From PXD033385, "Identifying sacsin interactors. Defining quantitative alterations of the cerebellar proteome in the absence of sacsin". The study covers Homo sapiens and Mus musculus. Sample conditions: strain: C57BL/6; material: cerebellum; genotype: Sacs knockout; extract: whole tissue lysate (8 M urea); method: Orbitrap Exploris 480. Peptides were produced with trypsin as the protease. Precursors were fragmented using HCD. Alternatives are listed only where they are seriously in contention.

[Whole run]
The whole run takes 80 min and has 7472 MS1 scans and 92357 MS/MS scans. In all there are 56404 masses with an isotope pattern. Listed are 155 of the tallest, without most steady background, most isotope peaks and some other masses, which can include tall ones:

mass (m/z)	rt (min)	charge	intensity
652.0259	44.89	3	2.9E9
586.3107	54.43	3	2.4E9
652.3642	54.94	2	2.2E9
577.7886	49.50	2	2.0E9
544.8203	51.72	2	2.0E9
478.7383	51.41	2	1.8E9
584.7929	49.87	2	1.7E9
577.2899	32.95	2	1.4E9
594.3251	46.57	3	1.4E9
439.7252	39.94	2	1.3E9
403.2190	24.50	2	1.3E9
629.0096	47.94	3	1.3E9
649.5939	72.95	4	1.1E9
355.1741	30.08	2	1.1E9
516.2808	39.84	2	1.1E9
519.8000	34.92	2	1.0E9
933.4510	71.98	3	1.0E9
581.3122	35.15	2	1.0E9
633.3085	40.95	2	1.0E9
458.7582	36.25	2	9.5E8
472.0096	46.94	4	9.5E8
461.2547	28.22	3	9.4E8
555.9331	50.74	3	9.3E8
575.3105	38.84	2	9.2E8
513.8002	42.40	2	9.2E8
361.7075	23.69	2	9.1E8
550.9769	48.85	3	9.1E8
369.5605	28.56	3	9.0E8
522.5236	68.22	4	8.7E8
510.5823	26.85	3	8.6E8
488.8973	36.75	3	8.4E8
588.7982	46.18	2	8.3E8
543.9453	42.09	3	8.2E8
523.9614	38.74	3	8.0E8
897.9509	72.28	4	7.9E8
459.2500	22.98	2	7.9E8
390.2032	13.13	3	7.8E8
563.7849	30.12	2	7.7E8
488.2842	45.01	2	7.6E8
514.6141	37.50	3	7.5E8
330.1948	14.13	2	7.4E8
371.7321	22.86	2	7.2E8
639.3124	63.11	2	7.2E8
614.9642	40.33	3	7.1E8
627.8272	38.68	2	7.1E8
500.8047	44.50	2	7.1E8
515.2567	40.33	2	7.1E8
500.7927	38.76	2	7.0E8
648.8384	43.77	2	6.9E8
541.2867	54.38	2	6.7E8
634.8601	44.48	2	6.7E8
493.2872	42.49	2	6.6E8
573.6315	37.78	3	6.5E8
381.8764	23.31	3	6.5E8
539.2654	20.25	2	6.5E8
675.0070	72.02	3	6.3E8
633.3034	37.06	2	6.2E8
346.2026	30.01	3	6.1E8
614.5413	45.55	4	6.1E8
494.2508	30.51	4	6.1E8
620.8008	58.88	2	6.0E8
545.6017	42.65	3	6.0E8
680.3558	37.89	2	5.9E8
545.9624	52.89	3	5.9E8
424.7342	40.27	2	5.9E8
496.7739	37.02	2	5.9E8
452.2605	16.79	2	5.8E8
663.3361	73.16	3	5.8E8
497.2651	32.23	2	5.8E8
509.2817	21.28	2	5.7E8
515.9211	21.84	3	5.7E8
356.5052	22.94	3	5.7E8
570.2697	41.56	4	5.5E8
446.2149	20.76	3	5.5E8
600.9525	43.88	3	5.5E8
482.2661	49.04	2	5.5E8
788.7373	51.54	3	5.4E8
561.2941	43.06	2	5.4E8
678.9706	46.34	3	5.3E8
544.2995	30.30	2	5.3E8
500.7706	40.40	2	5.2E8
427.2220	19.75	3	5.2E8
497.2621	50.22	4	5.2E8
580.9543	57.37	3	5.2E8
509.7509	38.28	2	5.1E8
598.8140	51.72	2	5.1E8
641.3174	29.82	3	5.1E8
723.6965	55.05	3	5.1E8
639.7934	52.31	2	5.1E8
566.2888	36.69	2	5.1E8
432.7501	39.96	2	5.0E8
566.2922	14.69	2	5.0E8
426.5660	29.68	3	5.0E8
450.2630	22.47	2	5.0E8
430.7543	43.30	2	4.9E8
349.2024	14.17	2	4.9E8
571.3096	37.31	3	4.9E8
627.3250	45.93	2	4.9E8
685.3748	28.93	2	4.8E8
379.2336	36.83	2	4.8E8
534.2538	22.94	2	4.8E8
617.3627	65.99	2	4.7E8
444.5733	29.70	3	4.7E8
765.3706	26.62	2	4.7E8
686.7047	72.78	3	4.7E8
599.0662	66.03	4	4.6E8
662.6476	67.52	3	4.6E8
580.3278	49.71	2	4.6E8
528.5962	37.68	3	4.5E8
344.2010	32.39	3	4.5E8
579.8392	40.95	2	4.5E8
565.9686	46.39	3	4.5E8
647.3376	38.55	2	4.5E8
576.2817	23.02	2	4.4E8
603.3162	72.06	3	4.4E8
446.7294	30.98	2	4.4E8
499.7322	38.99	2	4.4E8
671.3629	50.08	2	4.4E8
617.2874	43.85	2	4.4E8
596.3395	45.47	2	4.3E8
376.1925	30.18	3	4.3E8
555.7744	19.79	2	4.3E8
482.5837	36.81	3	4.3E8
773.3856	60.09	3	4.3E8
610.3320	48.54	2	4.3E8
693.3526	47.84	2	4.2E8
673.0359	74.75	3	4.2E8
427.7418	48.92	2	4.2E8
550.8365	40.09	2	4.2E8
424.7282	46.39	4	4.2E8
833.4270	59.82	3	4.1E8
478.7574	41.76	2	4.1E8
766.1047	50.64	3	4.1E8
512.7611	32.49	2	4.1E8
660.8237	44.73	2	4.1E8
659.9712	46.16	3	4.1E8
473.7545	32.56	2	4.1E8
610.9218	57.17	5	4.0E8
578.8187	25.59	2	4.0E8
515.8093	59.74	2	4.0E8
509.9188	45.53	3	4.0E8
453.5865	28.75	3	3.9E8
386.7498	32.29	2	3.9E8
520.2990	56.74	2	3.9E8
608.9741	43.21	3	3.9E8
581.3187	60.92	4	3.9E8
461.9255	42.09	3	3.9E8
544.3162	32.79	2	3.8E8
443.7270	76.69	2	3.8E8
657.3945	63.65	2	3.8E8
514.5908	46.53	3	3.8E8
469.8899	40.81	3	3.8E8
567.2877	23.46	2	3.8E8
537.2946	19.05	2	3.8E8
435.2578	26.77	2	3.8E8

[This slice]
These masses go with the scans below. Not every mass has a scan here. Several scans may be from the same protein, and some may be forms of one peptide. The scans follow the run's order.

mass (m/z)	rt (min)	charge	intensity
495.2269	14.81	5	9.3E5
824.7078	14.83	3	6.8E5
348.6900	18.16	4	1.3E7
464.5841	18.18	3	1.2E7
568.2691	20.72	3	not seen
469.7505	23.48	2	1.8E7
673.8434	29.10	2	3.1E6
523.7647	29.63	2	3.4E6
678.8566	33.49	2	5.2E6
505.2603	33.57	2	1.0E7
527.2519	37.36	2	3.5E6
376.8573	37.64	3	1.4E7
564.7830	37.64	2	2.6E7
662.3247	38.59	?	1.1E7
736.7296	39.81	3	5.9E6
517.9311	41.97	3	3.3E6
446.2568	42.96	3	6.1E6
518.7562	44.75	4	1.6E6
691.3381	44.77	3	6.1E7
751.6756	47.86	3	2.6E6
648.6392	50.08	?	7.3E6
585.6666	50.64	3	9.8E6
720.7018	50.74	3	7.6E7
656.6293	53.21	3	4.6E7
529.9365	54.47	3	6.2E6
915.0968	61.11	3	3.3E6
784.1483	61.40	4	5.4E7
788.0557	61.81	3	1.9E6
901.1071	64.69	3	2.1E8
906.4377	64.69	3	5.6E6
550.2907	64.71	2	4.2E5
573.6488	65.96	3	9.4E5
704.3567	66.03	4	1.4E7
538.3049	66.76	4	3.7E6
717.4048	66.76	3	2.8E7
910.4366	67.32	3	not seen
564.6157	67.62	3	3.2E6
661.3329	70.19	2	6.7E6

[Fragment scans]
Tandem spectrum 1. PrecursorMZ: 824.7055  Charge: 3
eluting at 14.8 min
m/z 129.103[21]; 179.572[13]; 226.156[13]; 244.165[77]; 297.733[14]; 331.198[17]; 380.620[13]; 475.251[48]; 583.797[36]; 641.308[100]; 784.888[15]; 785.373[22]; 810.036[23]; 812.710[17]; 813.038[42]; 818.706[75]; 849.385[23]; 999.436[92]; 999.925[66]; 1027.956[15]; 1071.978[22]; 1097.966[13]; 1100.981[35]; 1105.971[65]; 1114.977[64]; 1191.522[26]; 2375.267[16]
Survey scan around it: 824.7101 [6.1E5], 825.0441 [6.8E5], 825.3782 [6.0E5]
Peak labels:
641.308 → b11++
999.436 → b18++
244.165 → y2
818.706 → prec-H2O+++
1105.971 → b21-H2O++
1114.977 → b21++
475.251 → y5
583.797 → b10++
1191.522 → y12
849.385 → b15++
129.103 → y1-H2O
331.198 → y3
1027.956 → b19++
226.156 → y2-H2O
Peptide: TRWLHSGRGDDASEEGQN[Deamidated]GSSPK (strong, 90%)

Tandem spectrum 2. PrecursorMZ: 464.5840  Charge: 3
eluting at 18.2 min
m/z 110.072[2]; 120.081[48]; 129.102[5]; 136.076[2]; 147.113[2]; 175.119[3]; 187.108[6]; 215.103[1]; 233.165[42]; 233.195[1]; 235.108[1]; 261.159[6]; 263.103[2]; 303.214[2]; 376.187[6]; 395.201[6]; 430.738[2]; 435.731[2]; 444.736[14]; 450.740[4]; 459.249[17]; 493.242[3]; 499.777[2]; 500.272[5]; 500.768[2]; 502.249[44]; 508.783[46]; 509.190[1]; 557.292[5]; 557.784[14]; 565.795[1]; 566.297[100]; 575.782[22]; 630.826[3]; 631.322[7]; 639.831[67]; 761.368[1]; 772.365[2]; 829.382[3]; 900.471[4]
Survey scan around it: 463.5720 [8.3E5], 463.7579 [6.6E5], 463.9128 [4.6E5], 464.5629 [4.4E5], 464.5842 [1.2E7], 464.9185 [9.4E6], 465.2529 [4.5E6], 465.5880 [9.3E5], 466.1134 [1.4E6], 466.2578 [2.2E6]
Peak labels:
566.297 → y10++
639.831 → y11++
120.081 → imm. F
508.783 → y9++
233.165 → a2
459.249 → y8++
557.784 → y10-NH3++
631.322 → y11-NH3++
187.108 → int(DV-CO)
261.159 → b2
376.187 → b3
500.272 → y9-NH3++
129.102 → y1-H2O
557.292 → y10-H2O++
900.471 → y8-NH3
450.740 → y8-NH3++
630.826 → y11-H2O++
147.113 → y1
303.214 → y2
263.103 → int(FD)
430.738 → y7++
499.777 → y9-H2O++
215.103 → int(DV)
235.108 → int(FD-CO)
Peptide: LFDVGGQRSERK (very strong, 99%)

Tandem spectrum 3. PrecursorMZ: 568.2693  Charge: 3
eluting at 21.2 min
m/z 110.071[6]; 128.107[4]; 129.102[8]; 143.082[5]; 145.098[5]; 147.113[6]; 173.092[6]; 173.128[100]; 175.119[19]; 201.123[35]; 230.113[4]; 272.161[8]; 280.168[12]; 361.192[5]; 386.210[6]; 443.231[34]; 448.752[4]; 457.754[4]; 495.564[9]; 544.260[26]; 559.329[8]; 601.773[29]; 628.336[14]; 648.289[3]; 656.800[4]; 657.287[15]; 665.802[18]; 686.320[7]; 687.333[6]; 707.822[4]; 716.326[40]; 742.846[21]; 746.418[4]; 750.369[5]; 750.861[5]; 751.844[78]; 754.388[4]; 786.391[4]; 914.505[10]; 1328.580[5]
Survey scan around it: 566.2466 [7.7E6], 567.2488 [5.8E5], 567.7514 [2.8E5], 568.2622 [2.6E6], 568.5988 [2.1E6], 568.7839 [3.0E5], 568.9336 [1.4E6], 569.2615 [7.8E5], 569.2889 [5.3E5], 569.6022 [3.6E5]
Peak labels:
173.128 → a2
751.844 → y13++
716.326 → y12++
201.123 → b2
443.231 → y7++
601.773 → y10++
544.260 → y9++
742.846 → y13-H2O++
175.119 → y1
665.802 → y11++
657.287 → y11-NH3++
280.168 → y4++
272.161 → b3
559.329 → y4
386.210 → y6++
173.092 → int(AT)
145.098 → int(AT-CO)
754.388 → y6-NH3
230.113 → int(TQ)
656.800 → y11-H2O++
Peptide: SLATQDSDNPDLRDR (very strong, 99%)

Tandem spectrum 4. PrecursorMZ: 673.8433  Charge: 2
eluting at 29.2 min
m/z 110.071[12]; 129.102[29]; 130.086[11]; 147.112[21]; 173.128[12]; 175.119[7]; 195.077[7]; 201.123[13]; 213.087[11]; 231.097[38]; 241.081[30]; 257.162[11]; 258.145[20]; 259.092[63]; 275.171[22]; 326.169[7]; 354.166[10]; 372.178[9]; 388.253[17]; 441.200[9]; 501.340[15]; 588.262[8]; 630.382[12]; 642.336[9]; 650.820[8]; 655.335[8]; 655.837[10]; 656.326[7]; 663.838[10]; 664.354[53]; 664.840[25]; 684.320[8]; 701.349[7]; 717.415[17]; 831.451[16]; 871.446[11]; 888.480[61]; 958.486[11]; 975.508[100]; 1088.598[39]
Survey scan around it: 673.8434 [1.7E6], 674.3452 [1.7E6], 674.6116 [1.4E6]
Peak labels:
975.508 → y9
259.092 → b2
888.480 → y8
1088.598 → y10
231.097 → a2
241.081 → b2-H2O
129.102 → y1-H2O
664.840 → prec-H2O++
275.171 → y2
147.112 → y1
258.145 → y2-NH3
717.415 → y6
388.253 → y3
831.451 → y7
501.340 → y4
201.123 → int(LS)
173.128 → int(LS-CO)
630.382 → y5
257.162 → y2-H2O
130.086 → y1-NH3
958.486 → y9-NH3
871.446 → y8-NH3
354.166 → b3-H2O
372.178 → b3
441.200 → b4-H2O
Peptide: EELSGNSELIQK (very strong, 99%)

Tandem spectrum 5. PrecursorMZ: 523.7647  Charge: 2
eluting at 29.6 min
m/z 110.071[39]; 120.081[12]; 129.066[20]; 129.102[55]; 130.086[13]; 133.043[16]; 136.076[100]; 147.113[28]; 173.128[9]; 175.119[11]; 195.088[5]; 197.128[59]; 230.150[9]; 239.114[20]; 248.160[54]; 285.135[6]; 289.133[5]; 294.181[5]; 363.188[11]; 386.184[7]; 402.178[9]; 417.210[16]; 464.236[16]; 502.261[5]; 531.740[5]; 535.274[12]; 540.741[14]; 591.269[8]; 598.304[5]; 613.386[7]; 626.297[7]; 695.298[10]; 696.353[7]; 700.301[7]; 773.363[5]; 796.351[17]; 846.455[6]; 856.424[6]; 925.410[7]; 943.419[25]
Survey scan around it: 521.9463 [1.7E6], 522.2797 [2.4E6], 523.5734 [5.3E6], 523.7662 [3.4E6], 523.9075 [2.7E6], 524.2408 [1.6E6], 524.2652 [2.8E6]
Peak labels:
129.102 → y1-H2O
248.160 → y2
110.071 → imm. H
147.113 → y1
417.210 → y7++
130.086 → y1-NH3
120.081 → imm. F
230.150 → y2-H2O
696.353 → y6
700.301 → b6
Peptide: [Carbamyl]-GIHDSFVTK (moderate, 80%)

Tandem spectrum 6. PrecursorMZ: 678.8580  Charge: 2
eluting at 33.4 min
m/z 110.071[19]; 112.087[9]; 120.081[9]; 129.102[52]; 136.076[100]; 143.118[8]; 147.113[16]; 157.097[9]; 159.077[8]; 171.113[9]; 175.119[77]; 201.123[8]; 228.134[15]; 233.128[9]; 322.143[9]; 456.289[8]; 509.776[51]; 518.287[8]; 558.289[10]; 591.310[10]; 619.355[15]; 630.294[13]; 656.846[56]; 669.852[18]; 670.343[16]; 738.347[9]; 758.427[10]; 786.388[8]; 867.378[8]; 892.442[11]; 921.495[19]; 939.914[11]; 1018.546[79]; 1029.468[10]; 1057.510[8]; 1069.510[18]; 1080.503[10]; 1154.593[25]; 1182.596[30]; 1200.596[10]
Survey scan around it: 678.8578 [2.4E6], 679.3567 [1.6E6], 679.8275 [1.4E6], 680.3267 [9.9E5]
Peak labels:
136.076 → imm. Y
1018.546 → y8-NH3
175.119 → y1
509.776 → y8-NH3++
1182.596 → b10
1154.593 → a10
921.495 → y7-NH3
669.852 → prec-H2O++
1069.510 → b9
670.343 → prec-NH3++
619.355 → y5
591.310 → y9-NH3++
758.427 → y6-NH3
322.143 → b3
112.087 → imm. R-NH3
159.077 → b2
518.287 → y8++
456.289 → y4
Peptide: TGYPYRYPALR (very strong, 99%)

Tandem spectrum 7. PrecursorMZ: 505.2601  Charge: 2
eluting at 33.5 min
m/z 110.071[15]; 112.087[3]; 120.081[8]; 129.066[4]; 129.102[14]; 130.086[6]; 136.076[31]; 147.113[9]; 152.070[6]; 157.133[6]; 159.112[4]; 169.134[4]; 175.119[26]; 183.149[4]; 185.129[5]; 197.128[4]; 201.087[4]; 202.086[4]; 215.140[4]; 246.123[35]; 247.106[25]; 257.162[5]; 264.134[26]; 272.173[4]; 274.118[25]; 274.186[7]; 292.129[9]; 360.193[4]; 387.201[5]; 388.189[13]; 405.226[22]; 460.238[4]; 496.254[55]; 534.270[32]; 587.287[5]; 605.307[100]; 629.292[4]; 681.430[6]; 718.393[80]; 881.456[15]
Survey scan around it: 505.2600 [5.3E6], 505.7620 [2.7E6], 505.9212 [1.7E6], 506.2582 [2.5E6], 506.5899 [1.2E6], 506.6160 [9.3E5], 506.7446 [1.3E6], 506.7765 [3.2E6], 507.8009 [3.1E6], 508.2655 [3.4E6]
Peak labels:
605.307 → y5
718.393 → y6
496.254 → prec-H2O++
534.270 → y4
136.076 → imm. Y
175.119 → y1
264.134 → a2
274.118 → b2-H2O
405.226 → y3
881.456 → y7
388.189 → b3-NH3
292.129 → b2
274.186 → y2
157.133 → int(IA-CO)
257.162 → y2-NH3
587.287 → b5-H2O
387.201 → b3-H2O
185.129 → int(IA)
201.087 → int(AE)
112.087 → imm. R-NH3
Peptide: QYIAEMVR (very strong, 99%)

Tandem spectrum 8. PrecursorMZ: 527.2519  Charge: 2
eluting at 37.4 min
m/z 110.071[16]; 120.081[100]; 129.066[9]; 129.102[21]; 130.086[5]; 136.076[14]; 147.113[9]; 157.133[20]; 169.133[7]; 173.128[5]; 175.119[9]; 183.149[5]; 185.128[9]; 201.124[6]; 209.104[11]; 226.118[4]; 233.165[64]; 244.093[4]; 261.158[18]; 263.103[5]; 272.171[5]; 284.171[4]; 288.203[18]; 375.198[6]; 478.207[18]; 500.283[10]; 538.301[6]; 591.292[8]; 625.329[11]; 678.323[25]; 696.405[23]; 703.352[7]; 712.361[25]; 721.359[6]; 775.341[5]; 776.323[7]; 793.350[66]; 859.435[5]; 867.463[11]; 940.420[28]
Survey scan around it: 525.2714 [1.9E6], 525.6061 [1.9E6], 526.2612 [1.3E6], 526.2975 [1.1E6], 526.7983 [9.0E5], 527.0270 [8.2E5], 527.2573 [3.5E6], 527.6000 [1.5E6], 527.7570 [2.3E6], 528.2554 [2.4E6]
Peak labels:
120.081 → imm. F
793.350 → b7
233.165 → a2
940.420 → y8
678.323 → y6
129.102 → y1-H2O
261.158 → b2
478.207 → y4
147.113 → y1
591.292 → y5
776.323 → b7-NH3
375.198 → y3
201.124 → int(SI)
775.341 → b7-H2O
130.086 → y1-NH3
263.103 → int(FD)
173.128 → int(SI-CO)
Peptide: LFDSICNNK (strong, 90%)

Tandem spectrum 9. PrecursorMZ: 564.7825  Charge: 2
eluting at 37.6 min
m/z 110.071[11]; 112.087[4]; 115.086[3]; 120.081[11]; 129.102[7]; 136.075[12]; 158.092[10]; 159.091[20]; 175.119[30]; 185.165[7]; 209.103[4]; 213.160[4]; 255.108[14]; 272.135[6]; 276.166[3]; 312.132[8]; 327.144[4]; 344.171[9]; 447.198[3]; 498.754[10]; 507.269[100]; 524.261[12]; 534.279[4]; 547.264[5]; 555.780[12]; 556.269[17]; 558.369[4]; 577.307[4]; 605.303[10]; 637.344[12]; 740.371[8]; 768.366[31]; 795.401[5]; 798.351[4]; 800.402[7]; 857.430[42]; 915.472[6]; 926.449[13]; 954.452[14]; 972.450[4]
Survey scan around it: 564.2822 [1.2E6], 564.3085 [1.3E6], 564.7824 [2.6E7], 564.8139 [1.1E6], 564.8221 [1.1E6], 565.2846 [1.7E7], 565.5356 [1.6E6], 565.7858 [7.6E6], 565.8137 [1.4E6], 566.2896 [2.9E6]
Peak labels:
507.269 → y7++
857.430 → y6
768.366 → b6
175.119 → y1
159.091 → imm. W
556.269 → prec-NH3++
954.452 → b7
255.108 → b2-NH3
926.449 → a7
136.075 → imm. Y
524.261 → y3
555.780 → prec-H2O++
637.344 → y4
498.754 → y7-NH3++
605.303 → b5
158.092 → y1-NH3
344.171 → y2-NH3
740.371 → a6
312.132 → b3-NH3
800.402 → y5
272.135 → b2
112.087 → imm. R-NH3
577.307 → a5
Peptide: DRGYIYWR (very strong, 99%)

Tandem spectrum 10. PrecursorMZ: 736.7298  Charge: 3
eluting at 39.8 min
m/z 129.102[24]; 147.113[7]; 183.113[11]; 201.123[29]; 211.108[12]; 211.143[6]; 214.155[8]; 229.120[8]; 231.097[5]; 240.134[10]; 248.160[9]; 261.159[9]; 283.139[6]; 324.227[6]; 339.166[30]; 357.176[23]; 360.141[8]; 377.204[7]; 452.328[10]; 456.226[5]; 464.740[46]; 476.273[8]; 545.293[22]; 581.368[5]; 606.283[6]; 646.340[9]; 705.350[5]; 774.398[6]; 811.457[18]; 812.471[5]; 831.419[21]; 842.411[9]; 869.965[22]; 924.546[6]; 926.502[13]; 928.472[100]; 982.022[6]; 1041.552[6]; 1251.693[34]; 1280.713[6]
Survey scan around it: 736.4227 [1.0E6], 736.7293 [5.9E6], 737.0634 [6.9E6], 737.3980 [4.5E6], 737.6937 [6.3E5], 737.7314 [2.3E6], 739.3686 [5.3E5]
Peak labels:
928.472 → y9
464.740 → y9++
1251.693 → y12
339.166 → b3-H2O
201.123 → a2
129.102 → y1-H2O
357.176 → b3
869.965 → y16++
545.293 → y5
831.419 → y8
926.502 → y17++
211.108 → b2-H2O
646.340 → y6
229.120 → b2
360.141 → int(TEE)
147.113 → y1
1041.552 → y10
283.139 → int(PGQ)
774.398 → y7
324.227 → int(PLL)
1280.713 → b11
982.022 → y18-NH3++
211.143 → int(PL)
231.097 → int(TE)
456.226 → y9-NH3++
Peptide: EVQITEEKPLLPGQTPETAK (very strong, 99%)

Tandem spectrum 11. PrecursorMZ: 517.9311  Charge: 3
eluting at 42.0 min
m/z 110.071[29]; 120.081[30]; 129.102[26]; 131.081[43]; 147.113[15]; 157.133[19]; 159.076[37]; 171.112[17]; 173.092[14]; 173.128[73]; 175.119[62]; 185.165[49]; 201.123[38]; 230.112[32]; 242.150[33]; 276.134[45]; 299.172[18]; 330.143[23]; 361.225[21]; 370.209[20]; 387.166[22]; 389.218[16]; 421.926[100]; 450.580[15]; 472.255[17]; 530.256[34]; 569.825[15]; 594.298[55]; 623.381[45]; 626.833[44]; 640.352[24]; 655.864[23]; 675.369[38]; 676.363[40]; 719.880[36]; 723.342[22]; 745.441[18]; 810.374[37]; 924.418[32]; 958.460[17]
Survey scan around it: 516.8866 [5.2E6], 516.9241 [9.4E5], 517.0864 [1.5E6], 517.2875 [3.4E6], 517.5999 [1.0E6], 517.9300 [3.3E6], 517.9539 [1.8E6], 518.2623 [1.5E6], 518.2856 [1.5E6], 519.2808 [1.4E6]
Peak labels:
175.119 → y1
594.298 → y5
131.081 → a2
159.076 → b2
810.374 → y7
230.112 → b3
924.418 → y8
120.081 → imm. F
723.342 → y6
299.172 → int(ALN)
Peptide: SAAITALNSESNFAR (very strong, 99%)

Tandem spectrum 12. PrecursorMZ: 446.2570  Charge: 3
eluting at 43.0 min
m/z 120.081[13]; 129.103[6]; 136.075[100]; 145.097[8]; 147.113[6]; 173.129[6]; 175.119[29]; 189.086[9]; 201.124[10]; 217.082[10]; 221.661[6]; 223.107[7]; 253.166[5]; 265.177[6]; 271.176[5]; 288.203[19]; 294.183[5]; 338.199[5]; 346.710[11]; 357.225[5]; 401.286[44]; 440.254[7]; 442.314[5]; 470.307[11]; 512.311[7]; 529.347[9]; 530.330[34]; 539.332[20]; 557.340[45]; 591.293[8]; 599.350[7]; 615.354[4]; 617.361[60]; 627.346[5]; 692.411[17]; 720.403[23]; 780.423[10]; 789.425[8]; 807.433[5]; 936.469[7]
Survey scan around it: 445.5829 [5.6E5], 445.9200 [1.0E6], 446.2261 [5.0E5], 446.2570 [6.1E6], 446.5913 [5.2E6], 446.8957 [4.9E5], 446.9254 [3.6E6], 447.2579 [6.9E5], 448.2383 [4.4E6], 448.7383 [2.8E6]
Peak labels:
136.075 → imm. Y
617.361 → y5
557.340 → b5
401.286 → y3
530.330 → y4
175.119 → y1
720.403 → b6
539.332 → b5-H2O
288.203 → y2
692.411 → a6
470.307 → b4
201.124 → int(SL)
217.082 → int(SE)
780.423 → y6
529.347 → a5
189.086 → int(SE-CO)
789.425 → b7-H2O
440.254 → prec-H2O+++
936.469 → b8
599.350 → y5-H2O
173.129 → int(SL-CO)
442.314 → a4
357.225 → b3
807.433 → b7
253.166 → b2-NH3
271.176 → y2-NH3
Peptide: LRSLSYSEILR (very strong, 99%)

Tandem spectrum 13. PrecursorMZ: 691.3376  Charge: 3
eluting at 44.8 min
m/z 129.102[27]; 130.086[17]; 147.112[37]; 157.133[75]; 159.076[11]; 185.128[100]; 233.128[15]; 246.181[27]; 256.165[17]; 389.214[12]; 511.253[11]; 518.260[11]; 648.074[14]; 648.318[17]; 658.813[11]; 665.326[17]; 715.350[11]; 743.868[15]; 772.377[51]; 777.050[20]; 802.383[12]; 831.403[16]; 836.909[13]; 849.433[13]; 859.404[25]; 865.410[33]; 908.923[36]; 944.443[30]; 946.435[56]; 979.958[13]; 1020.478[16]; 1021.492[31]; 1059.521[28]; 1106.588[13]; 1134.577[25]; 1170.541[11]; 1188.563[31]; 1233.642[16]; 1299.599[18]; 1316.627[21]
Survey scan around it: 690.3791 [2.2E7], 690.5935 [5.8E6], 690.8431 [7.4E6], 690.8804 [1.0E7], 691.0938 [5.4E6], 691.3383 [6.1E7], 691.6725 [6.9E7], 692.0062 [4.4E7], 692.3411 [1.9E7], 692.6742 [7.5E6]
Peak labels:
185.128 → b2
157.133 → a2
946.435 → y8
772.377 → y14++
147.112 → y1
908.923 → y17++
865.410 → y16++
1188.563 → y10
944.443 → y18++
1059.521 → y9
129.102 → y1-H2O
859.404 → y7
1316.627 → y11
1299.599 → y11-NH3
256.165 → b3
665.326 → y5
130.086 → y1-NH3
743.868 → y13++
979.958 → y19++
389.214 → y3
802.383 → y6
159.076 → int(AS)
518.260 → y4
715.350 → y12++
511.253 → b6-H2O
658.813 → y11++
1170.541 → y10-H2O
Peptide: LAASGEGGLQELSGHFENQK (very strong, 99%)

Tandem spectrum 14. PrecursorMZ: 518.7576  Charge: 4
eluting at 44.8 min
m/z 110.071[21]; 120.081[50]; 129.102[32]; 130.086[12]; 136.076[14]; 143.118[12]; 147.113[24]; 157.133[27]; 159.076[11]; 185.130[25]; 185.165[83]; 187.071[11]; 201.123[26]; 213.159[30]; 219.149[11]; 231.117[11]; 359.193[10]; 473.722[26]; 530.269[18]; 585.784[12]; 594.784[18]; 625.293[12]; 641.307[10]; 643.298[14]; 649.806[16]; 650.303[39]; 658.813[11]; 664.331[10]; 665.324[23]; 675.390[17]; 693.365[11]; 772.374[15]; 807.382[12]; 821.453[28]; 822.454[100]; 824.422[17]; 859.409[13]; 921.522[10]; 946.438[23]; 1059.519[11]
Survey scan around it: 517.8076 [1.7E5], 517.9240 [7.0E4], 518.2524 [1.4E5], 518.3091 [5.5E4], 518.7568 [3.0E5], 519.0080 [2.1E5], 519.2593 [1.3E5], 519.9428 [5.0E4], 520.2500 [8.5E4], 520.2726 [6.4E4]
Same neutral mass as scan 13, in a different charge state and at about the same time. Recurring here: scan 13's b2, y1, y5, y7, y8, y9, y11++ and y14++.
Peak labels:
120.081 → imm. F
650.303 → y11-NH3++
129.102 → y1-H2O
157.133 → a2
201.123 → int(LS)
473.722 → y8++
185.130 → b2
147.113 → y1
946.438 → y8
665.324 → y5
110.071 → imm. H
530.269 → y9++
594.784 → y10++
649.806 → y11-H2O++
772.374 → y14++
643.298 → b8
859.409 → y7
625.293 → b8-H2O
585.784 → y10-H2O++
130.086 → y1-NH3
658.813 → y11++
159.076 → int(AS)
187.071 → int(GE)
1059.519 → y9
Peptide: LAASGEGGLQELSGHFENQK (very strong, 99%)

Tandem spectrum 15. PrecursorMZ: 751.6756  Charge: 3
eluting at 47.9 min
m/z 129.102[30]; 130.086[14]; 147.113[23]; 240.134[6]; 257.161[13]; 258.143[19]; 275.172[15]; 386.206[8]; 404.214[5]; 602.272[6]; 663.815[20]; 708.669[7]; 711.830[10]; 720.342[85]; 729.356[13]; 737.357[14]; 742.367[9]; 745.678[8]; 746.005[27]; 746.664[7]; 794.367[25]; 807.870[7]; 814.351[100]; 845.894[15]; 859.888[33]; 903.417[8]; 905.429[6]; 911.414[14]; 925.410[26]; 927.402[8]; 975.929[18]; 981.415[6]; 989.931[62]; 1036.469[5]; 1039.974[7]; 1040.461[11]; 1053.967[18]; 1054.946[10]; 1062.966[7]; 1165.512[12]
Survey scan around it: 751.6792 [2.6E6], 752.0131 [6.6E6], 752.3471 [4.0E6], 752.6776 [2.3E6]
Peak labels:
814.351 → b7
720.342 → y11++
989.931 → b16++
859.888 → b14++
129.102 → y1-H2O
746.005 → prec-NH3+++
925.410 → b15++
794.367 → b13++
147.113 → y1
663.815 → b11++
258.143 → y2-NH3
975.929 → y16-NH3++
1053.967 → b17++
275.172 → y2
737.357 → b12++
130.086 → y1-NH3
257.161 → y2-H2O
711.830 → y11-NH3++
386.206 → y3-H2O
745.678 → prec-H2O+++
927.402 → y7
708.669 → y17+++
602.272 → b5
981.415 → b16-NH3++
404.214 → y3
Peptide: ERNMAPDLRQDFNMMEQK (very strong, 99%)

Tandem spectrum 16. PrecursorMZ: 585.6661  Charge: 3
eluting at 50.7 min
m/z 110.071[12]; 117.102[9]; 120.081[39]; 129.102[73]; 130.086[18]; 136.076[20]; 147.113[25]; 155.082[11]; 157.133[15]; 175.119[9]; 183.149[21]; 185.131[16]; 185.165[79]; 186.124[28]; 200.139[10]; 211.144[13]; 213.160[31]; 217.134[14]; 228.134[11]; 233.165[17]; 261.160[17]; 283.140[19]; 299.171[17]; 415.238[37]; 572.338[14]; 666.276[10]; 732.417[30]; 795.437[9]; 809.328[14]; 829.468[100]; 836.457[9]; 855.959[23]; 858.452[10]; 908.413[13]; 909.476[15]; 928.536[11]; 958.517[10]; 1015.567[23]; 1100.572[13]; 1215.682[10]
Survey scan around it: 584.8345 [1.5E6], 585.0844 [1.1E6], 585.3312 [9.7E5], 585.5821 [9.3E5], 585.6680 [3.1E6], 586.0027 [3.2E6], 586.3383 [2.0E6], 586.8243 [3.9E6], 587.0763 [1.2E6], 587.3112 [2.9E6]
Peak labels:
829.468 → y8
129.102 → y1-H2O
120.081 → imm. F
415.238 → y8++
732.417 → y7
147.113 → y1
1015.567 → y10
130.086 → y1-NH3
299.171 → b3
185.131 → b2
157.133 → a2
928.536 → y9
1215.682 → y12
Peptide: IANLQSISVPFGGARPK (very strong, 99%)

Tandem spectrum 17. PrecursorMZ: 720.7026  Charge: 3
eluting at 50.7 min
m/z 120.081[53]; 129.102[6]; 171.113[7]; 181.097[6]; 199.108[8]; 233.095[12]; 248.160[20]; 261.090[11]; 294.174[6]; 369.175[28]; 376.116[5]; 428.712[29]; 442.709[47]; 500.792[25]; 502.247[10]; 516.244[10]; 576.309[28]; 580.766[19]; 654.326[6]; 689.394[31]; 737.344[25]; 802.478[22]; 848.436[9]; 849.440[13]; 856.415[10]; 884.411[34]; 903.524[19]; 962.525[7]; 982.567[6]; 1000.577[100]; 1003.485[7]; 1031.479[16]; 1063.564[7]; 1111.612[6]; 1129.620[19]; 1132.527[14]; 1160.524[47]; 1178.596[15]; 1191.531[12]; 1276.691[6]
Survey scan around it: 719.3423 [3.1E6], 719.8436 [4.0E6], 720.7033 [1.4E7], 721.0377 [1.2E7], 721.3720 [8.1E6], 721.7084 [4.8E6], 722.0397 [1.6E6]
Peak labels:
1000.577 → y9
120.081 → imm. F
1160.524 → b10
442.709 → b8++
884.411 → b8
689.394 → y6
369.175 → b7++
576.309 → y5
737.344 → b7
500.792 → y9++
802.478 → y7
580.766 → b10++
903.524 → y8
1129.620 → y10
1031.479 → b9
1132.527 → a10
856.415 → a8
516.244 → b9++
199.108 → int(PT)
171.113 → int(PT-CO)
1003.485 → a9
181.097 → int(PT-H2O)
982.567 → y9-H2O
1111.612 → y10-H2O
1276.691 → y11
Peptide: RHQSGGNFFEPTLLSNVTR (strong, 90%)

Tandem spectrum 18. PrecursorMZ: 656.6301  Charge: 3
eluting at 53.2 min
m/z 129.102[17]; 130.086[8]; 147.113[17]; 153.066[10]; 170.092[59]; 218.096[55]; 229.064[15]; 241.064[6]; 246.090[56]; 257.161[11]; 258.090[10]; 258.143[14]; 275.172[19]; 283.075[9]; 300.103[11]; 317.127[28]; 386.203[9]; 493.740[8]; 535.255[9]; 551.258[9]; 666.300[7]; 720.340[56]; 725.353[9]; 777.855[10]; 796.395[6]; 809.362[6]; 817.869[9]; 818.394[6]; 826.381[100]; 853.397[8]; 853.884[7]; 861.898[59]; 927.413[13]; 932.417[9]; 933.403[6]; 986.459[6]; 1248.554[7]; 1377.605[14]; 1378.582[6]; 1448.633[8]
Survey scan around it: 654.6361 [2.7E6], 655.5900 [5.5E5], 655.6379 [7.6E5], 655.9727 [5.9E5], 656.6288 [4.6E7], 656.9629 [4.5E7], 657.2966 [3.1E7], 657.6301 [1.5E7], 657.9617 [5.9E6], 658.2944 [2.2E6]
Relative to scan 15, the neutral mass is about 285.14 Da lighter. Recurring here: that scan's y1, y2, y7 and y11++. Shifted by that mass: that scan's b5 to 317.127 (b3 here).
Peak labels:
826.381 → y13++
861.898 → y14++
246.090 → b2
720.340 → y11++
218.096 → a2
317.127 → b3
275.172 → y2
129.102 → y1-H2O
147.113 → y1
229.064 → b2-NH3
258.143 → y2-NH3
927.413 → y7
300.103 → b3-NH3
257.161 → y2-H2O
777.855 → y12++
725.353 → int(PDLRQD)
551.258 → y13+++
386.203 → y3-H2O
535.255 → y4
817.869 → y13-NH3++
130.086 → y1-NH3
666.300 → y5
Peptide: NMAPDLRQDFNMMEQK (very strong, 99%)

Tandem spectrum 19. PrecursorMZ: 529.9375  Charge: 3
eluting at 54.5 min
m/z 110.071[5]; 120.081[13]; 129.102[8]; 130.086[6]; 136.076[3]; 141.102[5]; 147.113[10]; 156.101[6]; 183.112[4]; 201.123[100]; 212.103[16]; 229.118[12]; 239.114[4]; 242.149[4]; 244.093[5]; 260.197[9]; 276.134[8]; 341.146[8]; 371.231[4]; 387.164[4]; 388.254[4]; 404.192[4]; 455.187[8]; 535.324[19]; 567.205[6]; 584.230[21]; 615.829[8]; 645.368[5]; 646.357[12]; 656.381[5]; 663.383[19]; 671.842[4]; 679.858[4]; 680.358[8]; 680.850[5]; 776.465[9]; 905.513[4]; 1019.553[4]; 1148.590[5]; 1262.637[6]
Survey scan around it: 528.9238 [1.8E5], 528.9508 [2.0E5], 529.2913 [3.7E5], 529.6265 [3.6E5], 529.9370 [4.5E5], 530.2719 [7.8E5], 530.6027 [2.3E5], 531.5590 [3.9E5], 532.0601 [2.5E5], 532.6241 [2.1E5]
Peak labels:
201.123 → a2
584.230 → int(PNENE)
663.383 → y5
535.324 → y4
212.103 → int(PN)
120.081 → imm. F
229.118 → b2
646.357 → y5-NH3
147.113 → y1
776.465 → y6
260.197 → y2
341.146 → int(PNE)
276.134 → int(QF)
455.187 → int(PNEN)
129.102 → y1-H2O
130.086 → y1-NH3
1262.637 → y10
1148.590 → y9
244.093 → int(NE)
1019.553 → y8
671.842 → y11-NH3++
905.513 → y7
388.254 → y3
404.192 → int(QFQ)
242.149 → int(LQ)
371.231 → y3-NH3
Peptide: DIPNENELQFQIK (very strong, 99%)

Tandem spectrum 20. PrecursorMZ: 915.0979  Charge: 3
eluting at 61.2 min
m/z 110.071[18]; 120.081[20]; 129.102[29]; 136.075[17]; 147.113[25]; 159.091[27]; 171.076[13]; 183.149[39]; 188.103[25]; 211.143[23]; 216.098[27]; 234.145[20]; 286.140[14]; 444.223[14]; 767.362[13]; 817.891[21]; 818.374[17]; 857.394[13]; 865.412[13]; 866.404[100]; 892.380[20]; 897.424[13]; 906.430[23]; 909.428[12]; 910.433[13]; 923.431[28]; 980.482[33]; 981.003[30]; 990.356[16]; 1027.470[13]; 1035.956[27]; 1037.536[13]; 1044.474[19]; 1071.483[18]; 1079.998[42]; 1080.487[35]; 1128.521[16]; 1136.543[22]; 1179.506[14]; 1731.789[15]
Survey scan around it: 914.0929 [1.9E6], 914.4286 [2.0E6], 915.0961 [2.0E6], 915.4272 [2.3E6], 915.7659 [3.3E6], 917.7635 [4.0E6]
Peak labels:
866.404 → y14++
1079.998 → y18++
129.102 → y1-H2O
923.431 → y15++
159.091 → imm. W
1035.956 → y17-NH3++
147.113 → y1
1136.543 → y19++
817.891 → y13++
234.145 → y2
1044.474 → y17++
1071.483 → y18-NH3++
1731.789 → y14
286.140 → b3
857.394 → y14-H2O++
767.362 → b7-NH3
909.428 → prec-NH3+++
Peptide: VADWLAQNNPPQMVWERTEEDSK (strong, 90%)

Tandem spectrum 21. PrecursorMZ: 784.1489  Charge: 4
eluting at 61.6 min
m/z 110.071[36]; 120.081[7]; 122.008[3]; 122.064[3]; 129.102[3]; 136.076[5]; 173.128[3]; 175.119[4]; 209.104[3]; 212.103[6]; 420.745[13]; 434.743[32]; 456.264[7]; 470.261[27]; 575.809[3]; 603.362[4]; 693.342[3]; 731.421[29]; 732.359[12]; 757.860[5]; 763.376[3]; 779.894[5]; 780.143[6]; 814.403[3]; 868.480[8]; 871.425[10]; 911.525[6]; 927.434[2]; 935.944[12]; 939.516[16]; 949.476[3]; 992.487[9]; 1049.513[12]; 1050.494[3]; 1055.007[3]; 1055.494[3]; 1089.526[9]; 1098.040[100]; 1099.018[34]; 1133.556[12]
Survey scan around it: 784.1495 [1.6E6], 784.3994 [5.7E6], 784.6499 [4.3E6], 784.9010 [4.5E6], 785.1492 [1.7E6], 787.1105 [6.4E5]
Peak labels:
1098.040 → y17++
110.071 → imm. H
434.743 → b7++
731.421 → b6
470.261 → b8++
939.516 → b8
935.944 → y14++
732.359 → y17+++
1133.556 → y18++
1049.513 → y16++
871.425 → y13++
1089.526 → y17-NH3++
992.487 → y15++
868.480 → b7
212.103 → int(PN)
911.525 → a8
780.143 → prec-NH3++++ isotope
757.860 → y11++
136.076 → imm. Y
779.894 → prec-NH3++++
603.362 → b5
175.119 → y1
814.403 → y12++
693.342 → y10++
209.104 → int(HA)
575.809 → b10++
927.434 → y14-NH3++
Peptide: YRGIIQHAPNLENIELYWNSYNNRR (very strong, 99%)

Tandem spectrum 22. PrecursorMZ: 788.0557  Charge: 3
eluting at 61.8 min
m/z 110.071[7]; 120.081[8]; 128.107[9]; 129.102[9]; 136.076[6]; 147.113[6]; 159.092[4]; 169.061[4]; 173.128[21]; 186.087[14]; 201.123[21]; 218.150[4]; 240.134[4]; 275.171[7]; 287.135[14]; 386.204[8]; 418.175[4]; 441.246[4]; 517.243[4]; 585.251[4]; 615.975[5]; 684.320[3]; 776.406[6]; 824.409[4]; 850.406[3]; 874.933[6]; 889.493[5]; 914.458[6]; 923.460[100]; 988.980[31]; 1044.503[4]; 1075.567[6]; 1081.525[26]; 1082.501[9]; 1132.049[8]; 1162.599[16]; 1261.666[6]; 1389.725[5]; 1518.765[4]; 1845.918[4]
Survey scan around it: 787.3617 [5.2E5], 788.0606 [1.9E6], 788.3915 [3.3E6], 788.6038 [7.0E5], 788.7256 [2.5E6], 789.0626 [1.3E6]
Peak labels:
923.460 → y15++
988.980 → y16++
1081.525 → y18++
173.128 → a2
201.123 → b2
1162.599 → y9
287.135 → int(TGQ)
186.087 → int(GQ)
129.102 → y1-H2O
386.204 → b4
1132.049 → y19++
147.113 → y1
776.406 → y6
914.458 → y15-H2O++
874.933 → y14++
1261.666 → y10
1075.567 → y8
889.493 → y7
1389.725 → y11
1044.503 → y17-NH3++
159.092 → imm. W
240.134 → b3-H2O
418.175 → int(TGQM)
824.409 → y13++
218.150 → y2
517.243 → b5
585.251 → int(PTEEQ)
1845.918 → y15
1518.765 → y12
684.320 → int(PTEEQV)
Peptide: VTGQMPTEEQVSWLSREWAK (very strong, 99%)

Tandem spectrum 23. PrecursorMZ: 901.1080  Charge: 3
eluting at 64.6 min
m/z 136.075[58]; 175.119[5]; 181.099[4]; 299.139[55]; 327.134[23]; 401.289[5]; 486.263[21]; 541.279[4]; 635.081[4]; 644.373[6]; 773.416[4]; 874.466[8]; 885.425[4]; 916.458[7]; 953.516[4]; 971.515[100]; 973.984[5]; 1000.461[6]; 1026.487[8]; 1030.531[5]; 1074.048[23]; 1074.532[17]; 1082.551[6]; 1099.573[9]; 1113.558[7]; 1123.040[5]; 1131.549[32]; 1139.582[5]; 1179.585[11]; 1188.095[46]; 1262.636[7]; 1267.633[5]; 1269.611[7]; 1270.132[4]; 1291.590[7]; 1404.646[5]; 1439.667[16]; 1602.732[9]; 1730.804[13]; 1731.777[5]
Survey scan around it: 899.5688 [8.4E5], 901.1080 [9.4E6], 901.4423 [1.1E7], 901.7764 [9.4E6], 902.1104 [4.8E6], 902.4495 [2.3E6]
Peak labels:
971.515 → y8
136.075 → imm. Y
299.139 → a2
1188.095 → y21++
1131.549 → y20++
327.134 → b2
1074.048 → y19++
486.263 → y8++
1439.667 → b13
1730.804 → b15
1179.585 → b10-NH3
1602.732 → b14
1099.573 → y9
874.466 → y7
1026.487 → b8
1262.636 → y10
1269.611 → y22++
916.458 → y16++
1082.551 → y9-NH3
644.373 → y5
175.119 → y1
401.289 → y3
1030.531 → y18++
1139.582 → b9
973.984 → y17++
1267.633 → b11
1123.040 → y20-NH3++
541.279 → y9-H2O++
773.416 → y6
953.516 → y8-H2O
Peptide: YYLDSLDRIGAGDYQPTEQDILR (very strong, 99%)

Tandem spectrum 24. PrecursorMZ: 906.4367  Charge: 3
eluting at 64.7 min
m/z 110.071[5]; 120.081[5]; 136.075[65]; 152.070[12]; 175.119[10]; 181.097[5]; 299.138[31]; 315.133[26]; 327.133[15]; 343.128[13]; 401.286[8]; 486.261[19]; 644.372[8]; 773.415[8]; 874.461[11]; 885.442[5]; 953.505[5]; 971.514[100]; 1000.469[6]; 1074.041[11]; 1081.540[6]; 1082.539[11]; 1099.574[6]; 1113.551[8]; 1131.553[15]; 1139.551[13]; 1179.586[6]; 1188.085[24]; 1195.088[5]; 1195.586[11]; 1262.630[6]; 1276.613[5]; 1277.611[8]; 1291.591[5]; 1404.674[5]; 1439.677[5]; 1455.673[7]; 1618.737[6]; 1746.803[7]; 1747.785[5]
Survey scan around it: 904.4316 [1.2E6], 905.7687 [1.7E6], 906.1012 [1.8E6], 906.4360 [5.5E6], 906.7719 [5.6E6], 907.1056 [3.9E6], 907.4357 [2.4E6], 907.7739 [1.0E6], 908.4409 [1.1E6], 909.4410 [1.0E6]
Peak labels: no assignments
Peptide: no reliable match

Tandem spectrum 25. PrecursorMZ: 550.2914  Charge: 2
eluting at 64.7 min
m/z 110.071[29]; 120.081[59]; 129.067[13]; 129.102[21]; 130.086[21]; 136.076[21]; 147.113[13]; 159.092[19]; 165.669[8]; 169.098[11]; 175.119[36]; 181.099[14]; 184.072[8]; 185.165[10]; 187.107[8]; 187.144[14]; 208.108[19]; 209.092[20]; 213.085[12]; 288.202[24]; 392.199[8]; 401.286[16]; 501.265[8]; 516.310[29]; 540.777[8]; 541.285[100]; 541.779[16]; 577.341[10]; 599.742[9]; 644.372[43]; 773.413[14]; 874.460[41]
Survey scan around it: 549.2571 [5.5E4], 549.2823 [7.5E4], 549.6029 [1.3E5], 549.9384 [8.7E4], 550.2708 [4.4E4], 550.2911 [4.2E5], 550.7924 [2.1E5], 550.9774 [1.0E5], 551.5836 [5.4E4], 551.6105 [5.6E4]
Against scan 23, this peptide measures about 1601.73 Da lighter. The two peak together, so the shorter may have broken off the longer in the ion source. The peaks in common include that scan's y1, y3, y5, y6 and y7.
Peak labels:
541.285 → prec-H2O++
644.372 → y5
874.460 → y7
175.119 → y1
516.310 → y4
288.202 → y2
209.092 → b2-NH3
208.108 → b2-H2O
401.286 → y3
541.779 → prec-NH3++
773.413 → y6
Peptide: QPTEQDILR (very strong, 99%)

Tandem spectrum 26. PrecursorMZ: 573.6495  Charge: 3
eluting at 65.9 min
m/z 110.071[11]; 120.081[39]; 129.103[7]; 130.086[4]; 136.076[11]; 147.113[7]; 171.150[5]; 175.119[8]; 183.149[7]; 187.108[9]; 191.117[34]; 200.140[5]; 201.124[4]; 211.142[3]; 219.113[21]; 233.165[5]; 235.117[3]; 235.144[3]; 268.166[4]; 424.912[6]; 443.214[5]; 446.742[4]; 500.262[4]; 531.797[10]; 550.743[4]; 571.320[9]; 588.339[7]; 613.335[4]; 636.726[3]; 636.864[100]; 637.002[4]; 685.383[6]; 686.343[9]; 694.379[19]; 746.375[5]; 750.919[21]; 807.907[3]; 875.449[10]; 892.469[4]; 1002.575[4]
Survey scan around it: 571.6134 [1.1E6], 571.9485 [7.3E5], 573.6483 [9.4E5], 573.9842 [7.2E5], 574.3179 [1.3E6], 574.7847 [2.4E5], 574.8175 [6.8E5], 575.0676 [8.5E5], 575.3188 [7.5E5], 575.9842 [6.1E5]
Peak labels:
636.864 → y11++
120.081 → imm. F
191.117 → a2
750.919 → y13++
219.113 → b2
694.379 → y12++
136.076 → imm. Y
875.449 → y7-NH3
531.797 → y9++
175.119 → y1
588.339 → y10++
446.742 → y7++
268.166 → int(PLG)
Peptide: AFIDPLGLPGRPFYR (very strong, 99%)

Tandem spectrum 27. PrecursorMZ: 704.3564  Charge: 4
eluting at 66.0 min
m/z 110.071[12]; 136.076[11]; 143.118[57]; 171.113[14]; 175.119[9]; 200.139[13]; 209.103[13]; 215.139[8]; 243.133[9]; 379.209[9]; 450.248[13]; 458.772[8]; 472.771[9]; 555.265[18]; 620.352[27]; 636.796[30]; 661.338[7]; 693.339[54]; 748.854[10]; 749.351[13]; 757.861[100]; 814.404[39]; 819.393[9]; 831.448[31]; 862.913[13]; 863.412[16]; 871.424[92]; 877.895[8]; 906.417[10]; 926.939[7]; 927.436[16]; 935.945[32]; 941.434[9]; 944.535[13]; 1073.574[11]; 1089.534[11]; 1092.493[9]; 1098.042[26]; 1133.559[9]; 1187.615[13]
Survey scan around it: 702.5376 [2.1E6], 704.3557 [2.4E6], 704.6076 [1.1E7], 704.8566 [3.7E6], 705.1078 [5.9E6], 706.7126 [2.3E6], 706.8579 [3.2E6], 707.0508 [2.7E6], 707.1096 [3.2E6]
Compared with scan 21, this peptide measures about 319.17 Da lighter. The peaks in common include that scan's y1, y10++, y11++, y12++, y13++, y14++, y17++ and y18++. Moved by the same mass: that scan's b8 to 620.352 (b6 here).
Peak labels:
757.861 → y11++
871.424 → y13++
143.118 → a2
693.339 → y10++
814.404 → y12++
935.945 → y14++
831.448 → b8
636.796 → y9++
620.352 → b6
1098.042 → y17++
555.265 → y8++
927.436 → y14-NH3++
863.412 → y13-NH3++ isotope
171.113 → b2
749.351 → y11-NH3++
862.913 → y13-NH3++
1187.615 → b11
944.535 → b9
209.103 → int(HA)
450.248 → int(IQHA)
110.071 → imm. H
1073.574 → b10
136.076 → imm. Y
748.854 → y11-H2O++
906.417 → y7-NH3
243.133 → int(LE)
379.209 → int(IQH)
472.771 → b9++
1133.559 → y18++
1092.493 → y8-NH3
175.119 → y1
215.139 → int(LE-CO)
926.939 → y14-H2O++
Peptide: GIIQHAPNLENIELYWNSYNNRR (very strong, 99%)

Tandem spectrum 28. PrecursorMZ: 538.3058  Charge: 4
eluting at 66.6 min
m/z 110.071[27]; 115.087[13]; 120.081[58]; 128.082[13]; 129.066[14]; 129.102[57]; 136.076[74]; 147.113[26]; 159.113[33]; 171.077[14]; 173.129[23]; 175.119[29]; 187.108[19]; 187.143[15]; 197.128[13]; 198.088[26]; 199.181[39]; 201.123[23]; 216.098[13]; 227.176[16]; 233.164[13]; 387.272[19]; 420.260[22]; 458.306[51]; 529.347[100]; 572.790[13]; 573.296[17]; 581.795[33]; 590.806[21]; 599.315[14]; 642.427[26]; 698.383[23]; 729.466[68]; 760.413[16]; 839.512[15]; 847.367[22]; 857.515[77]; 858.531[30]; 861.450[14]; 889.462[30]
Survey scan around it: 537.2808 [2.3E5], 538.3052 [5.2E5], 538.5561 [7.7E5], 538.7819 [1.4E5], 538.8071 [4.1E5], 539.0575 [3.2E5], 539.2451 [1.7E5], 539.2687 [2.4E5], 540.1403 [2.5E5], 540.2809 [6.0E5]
Peak labels:
529.347 → y5
857.515 → y8
136.076 → imm. Y
729.466 → y7
458.306 → y4
581.795 → b10-H2O++
175.119 → y1
198.088 → int(NT-H2O)
642.427 → y6
173.129 → int(SL-CO)
201.123 → int(SL)
698.383 → b6-NH3
420.260 → y8-H2O++
590.806 → b10++
387.272 → y3
839.512 → y8-H2O
599.315 → b5-NH3
861.450 → b7-NH3
197.128 → int(PV)
216.098 → int(NT)
Peptide: QYKPVVYSNTIQSLAAIVR (strong, 90%)

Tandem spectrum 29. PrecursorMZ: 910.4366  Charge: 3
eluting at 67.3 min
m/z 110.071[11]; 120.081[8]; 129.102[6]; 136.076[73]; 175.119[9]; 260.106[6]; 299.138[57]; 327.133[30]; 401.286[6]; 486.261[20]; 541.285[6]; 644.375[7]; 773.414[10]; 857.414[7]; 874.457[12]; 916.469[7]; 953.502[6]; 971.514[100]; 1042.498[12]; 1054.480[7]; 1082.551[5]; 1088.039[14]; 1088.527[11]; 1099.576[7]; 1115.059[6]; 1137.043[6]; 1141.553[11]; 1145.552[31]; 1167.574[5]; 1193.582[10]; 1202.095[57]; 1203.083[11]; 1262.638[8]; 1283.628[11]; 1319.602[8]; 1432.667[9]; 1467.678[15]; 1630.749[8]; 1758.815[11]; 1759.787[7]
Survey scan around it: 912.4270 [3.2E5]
Compared with scan 23, the neutral mass is about 27.99 Da heavier. The peaks in common include scan 23's y5, y6, y7, y8, y8++, y9, y10 and y16++. Shifted by that mass: scan 23's b8 to 1054.480, b9 to 1167.574, b13 to 1467.678, b14 to 1630.749, b15 to 1758.815.
Peak labels:
971.514 → y8
136.076 → imm. Y
299.138 → a2
1202.095 → y21++
1145.552 → y20++
327.133 → b2
486.261 → y8++
1467.678 → b13
1088.039 → y19++
874.457 → y7
1283.628 → y22++
1758.815 → b15
1193.582 → y21-NH3++
773.414 → y6
175.119 → y1
1630.749 → b14
1262.638 → y10
1099.576 → y9
916.469 → y16++
644.375 → y5
1054.480 → b8
953.502 → y8-H2O
401.286 → y3
541.285 → y9-H2O++
1137.043 → y20-NH3++
1167.574 → b9
1082.551 → y9-NH3
Peptide: YYLDS[Formyl]LDRIGAGDYQPTEQDILR (strong, 85%)

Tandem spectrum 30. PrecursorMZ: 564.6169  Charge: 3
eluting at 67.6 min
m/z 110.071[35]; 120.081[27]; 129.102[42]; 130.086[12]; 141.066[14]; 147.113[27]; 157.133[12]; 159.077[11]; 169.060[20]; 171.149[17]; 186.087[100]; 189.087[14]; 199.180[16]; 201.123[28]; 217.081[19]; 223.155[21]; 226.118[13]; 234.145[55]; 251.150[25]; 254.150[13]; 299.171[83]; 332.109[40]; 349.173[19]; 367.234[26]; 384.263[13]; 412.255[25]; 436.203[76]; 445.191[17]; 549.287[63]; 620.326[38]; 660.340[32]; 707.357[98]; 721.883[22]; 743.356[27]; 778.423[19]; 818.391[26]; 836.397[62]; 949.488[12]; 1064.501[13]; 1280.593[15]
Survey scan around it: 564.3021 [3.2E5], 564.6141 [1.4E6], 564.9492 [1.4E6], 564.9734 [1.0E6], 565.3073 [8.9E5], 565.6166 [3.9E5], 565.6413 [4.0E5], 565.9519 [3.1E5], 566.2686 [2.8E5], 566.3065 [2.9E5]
Peak labels:
186.087 → b2
707.357 → y7
299.171 → b3
436.203 → y4
549.287 → y5
836.397 → y8
234.145 → y2
129.102 → y1-H2O
332.109 → int(SED)
620.326 → y6
201.123 → int(IS)
743.356 → b7
147.113 → y1
818.391 → y8-H2O
412.255 → b4
169.060 → b2-NH3
349.173 → y3
217.081 → int(SE)
445.191 → int(ISED)
1280.593 → y12
189.087 → int(SE-CO)
141.066 → int(SA-H2O)
384.263 → a4
1064.501 → y10
949.488 → y9
130.086 → y1-NH3
159.077 → int(SA)
Peptide: ANLISEDIESAISDSK (very strong, 99%)

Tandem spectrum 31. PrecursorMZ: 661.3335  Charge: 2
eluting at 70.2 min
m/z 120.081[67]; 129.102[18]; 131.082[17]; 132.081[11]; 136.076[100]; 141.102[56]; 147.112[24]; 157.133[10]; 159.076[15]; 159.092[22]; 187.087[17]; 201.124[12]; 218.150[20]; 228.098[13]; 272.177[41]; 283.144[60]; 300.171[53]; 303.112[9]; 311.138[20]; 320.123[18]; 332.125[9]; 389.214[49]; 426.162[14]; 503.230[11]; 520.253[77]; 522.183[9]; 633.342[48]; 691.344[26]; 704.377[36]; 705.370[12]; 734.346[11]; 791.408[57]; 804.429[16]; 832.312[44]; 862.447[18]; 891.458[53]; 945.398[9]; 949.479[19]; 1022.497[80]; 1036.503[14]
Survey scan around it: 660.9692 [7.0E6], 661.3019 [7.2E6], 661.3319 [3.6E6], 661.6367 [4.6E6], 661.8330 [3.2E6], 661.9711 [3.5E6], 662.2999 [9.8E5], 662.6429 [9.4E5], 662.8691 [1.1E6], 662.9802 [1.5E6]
Peak labels:
1022.497 → y9
891.458 → y8
300.171 → b2
272.177 → a2
691.344 → y6
147.112 → y1
159.092 → imm. W
129.102 → y1-H2O
804.429 → y7
Peptide: LWMSLGDSWVK (very strong, 99%)
Looks chimeric with: YFDSFGDLSSASAIMGNAK [z=3] - y2 218.150, b2 311.138, y4 389.214, y5 520.253, y6 633.342, y7 704.377, y8 791.408, b7 832.312, y9 862.447, b8 945.398, y10 949.479, y11 1036.503

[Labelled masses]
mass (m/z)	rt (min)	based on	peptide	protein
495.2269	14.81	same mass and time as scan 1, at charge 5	TRWLHSGRGDDASEEGQN[Deamidated]GSSPK	Add1
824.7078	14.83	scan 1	TRWLHSGRGDDASEEGQN[Deamidated]GSSPK	Add1
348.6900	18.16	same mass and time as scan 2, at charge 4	LFDVGGQRSERK	Gnao1
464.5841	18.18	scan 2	LFDVGGQRSERK	Gnao1
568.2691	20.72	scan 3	SLATQDSDNPDLRDR	Ap2b1 (or a close relative)
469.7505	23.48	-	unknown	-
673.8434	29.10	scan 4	EELSGNSELIQK	Ndrg2
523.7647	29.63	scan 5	[Carbamyl]-GIHDSFVTK (uncertain)	Aldh5a1, if the peptide is right
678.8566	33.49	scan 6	TGYPYRYPALR	Add1
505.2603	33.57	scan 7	QYIAEMVR	Atp6v1f
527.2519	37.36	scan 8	LFDSICNNK	Gnao1 (or a close relative)
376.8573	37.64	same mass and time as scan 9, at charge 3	DRGYIYWR	Ap2b1 (or a close relative)
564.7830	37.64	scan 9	DRGYIYWR	Ap2b1 (or a close relative)
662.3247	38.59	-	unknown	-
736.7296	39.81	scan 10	EVQITEEKPLLPGQTPETAK	Ndrg2
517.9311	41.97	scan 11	SAAITALNSESNFAR	Cs
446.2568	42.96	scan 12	LRSLSYSEILR	Elmo2
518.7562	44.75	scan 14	LAASGEGGLQELSGHFENQK	Dbn1
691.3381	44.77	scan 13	LAASGEGGLQELSGHFENQK	Dbn1
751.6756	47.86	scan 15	ERNMAPDLRQDFNMMEQK	Add1
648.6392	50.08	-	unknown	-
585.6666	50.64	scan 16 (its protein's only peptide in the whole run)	IANLQSISVPFGGARPK	Zfyve9 (rests on one peptide)
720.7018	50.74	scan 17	RHQSGGNFFEPTLLSNVTR	Aldh5a1
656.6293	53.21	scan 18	NMAPDLRQDFNMMEQK	Add1
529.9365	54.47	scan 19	DIPNENELQFQIK	Ap2b1
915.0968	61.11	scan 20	VADWLAQNNPPQMVWERTEEDSK	Cep170
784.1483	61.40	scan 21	YRGIIQHAPNLENIELYWNSYNNRR	Ndrg2
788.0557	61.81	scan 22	VTGQMPTEEQVSWLSREWAK	Cs
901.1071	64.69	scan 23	YYLDSLDRIGAGDYQPTEQDILR	Gnao1
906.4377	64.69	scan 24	unknown	-
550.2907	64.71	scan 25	QPTEQDILR	Gnao1
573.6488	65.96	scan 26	AFIDPLGLPGRPFYR	Folh1
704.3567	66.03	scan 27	GIIQHAPNLENIELYWNSYNNRR	Ndrg2
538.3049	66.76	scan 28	QYKPVVYSNTIQSLAAIVR	Gnao1
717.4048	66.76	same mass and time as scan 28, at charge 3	QYKPVVYSNTIQSLAAIVR	Gnao1
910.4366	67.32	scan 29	YYLDS[Formyl]LDRIGAGDYQPTEQDILR	Gnao1
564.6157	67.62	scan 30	ANLISEDIESAISDSK	Eps8
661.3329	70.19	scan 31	LWMSLGDSWVK	Eps8

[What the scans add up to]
- Scans 1, 6, 15 and 18: 4 peptides of Alpha-adducin (Add1, Q9QYC0). These scans cover residues 38-55, 391-401 and 445-467 of its 735 residues.
- Scans 2, 8, 23, 25, 28 and 29: 5 peptides of Guanine nucleotide-binding protein G(o) subunit alpha (Gnao1, P18872). These scans cover residues 68-86, 155-177, 199-210 and 250-258 of its 354 residues. 1 of the peptides could also come from a close relative.
- Scans 3, 9 and 19: 3 peptides of AP-2 complex subunit beta (Ap2b1, Q9DBG3). These scans cover residues 508-528 and 843-855 of its 937 residues. 2 of the peptides could also come from a close relative.
- Scans 4, 10, 21 and 27: 4 peptides of Protein NDRG2 (Ndrg2, Q9QYG0). These scans cover residues 6-25 and 205-241 of its 371 residues.
- Scans 11 and 22: 2 peptides of Citrate synthase, mitochondrial (Cs, Q9CZU6). These scans cover residues 124-143 and 169-183 of its 464 residues.
- Scans 30 and 31: 2 peptides of Epidermal growth factor receptor kinase substrate 8 (Eps8, Q08509). These scans cover residues 173-188 and 405-415 of its 821 residues.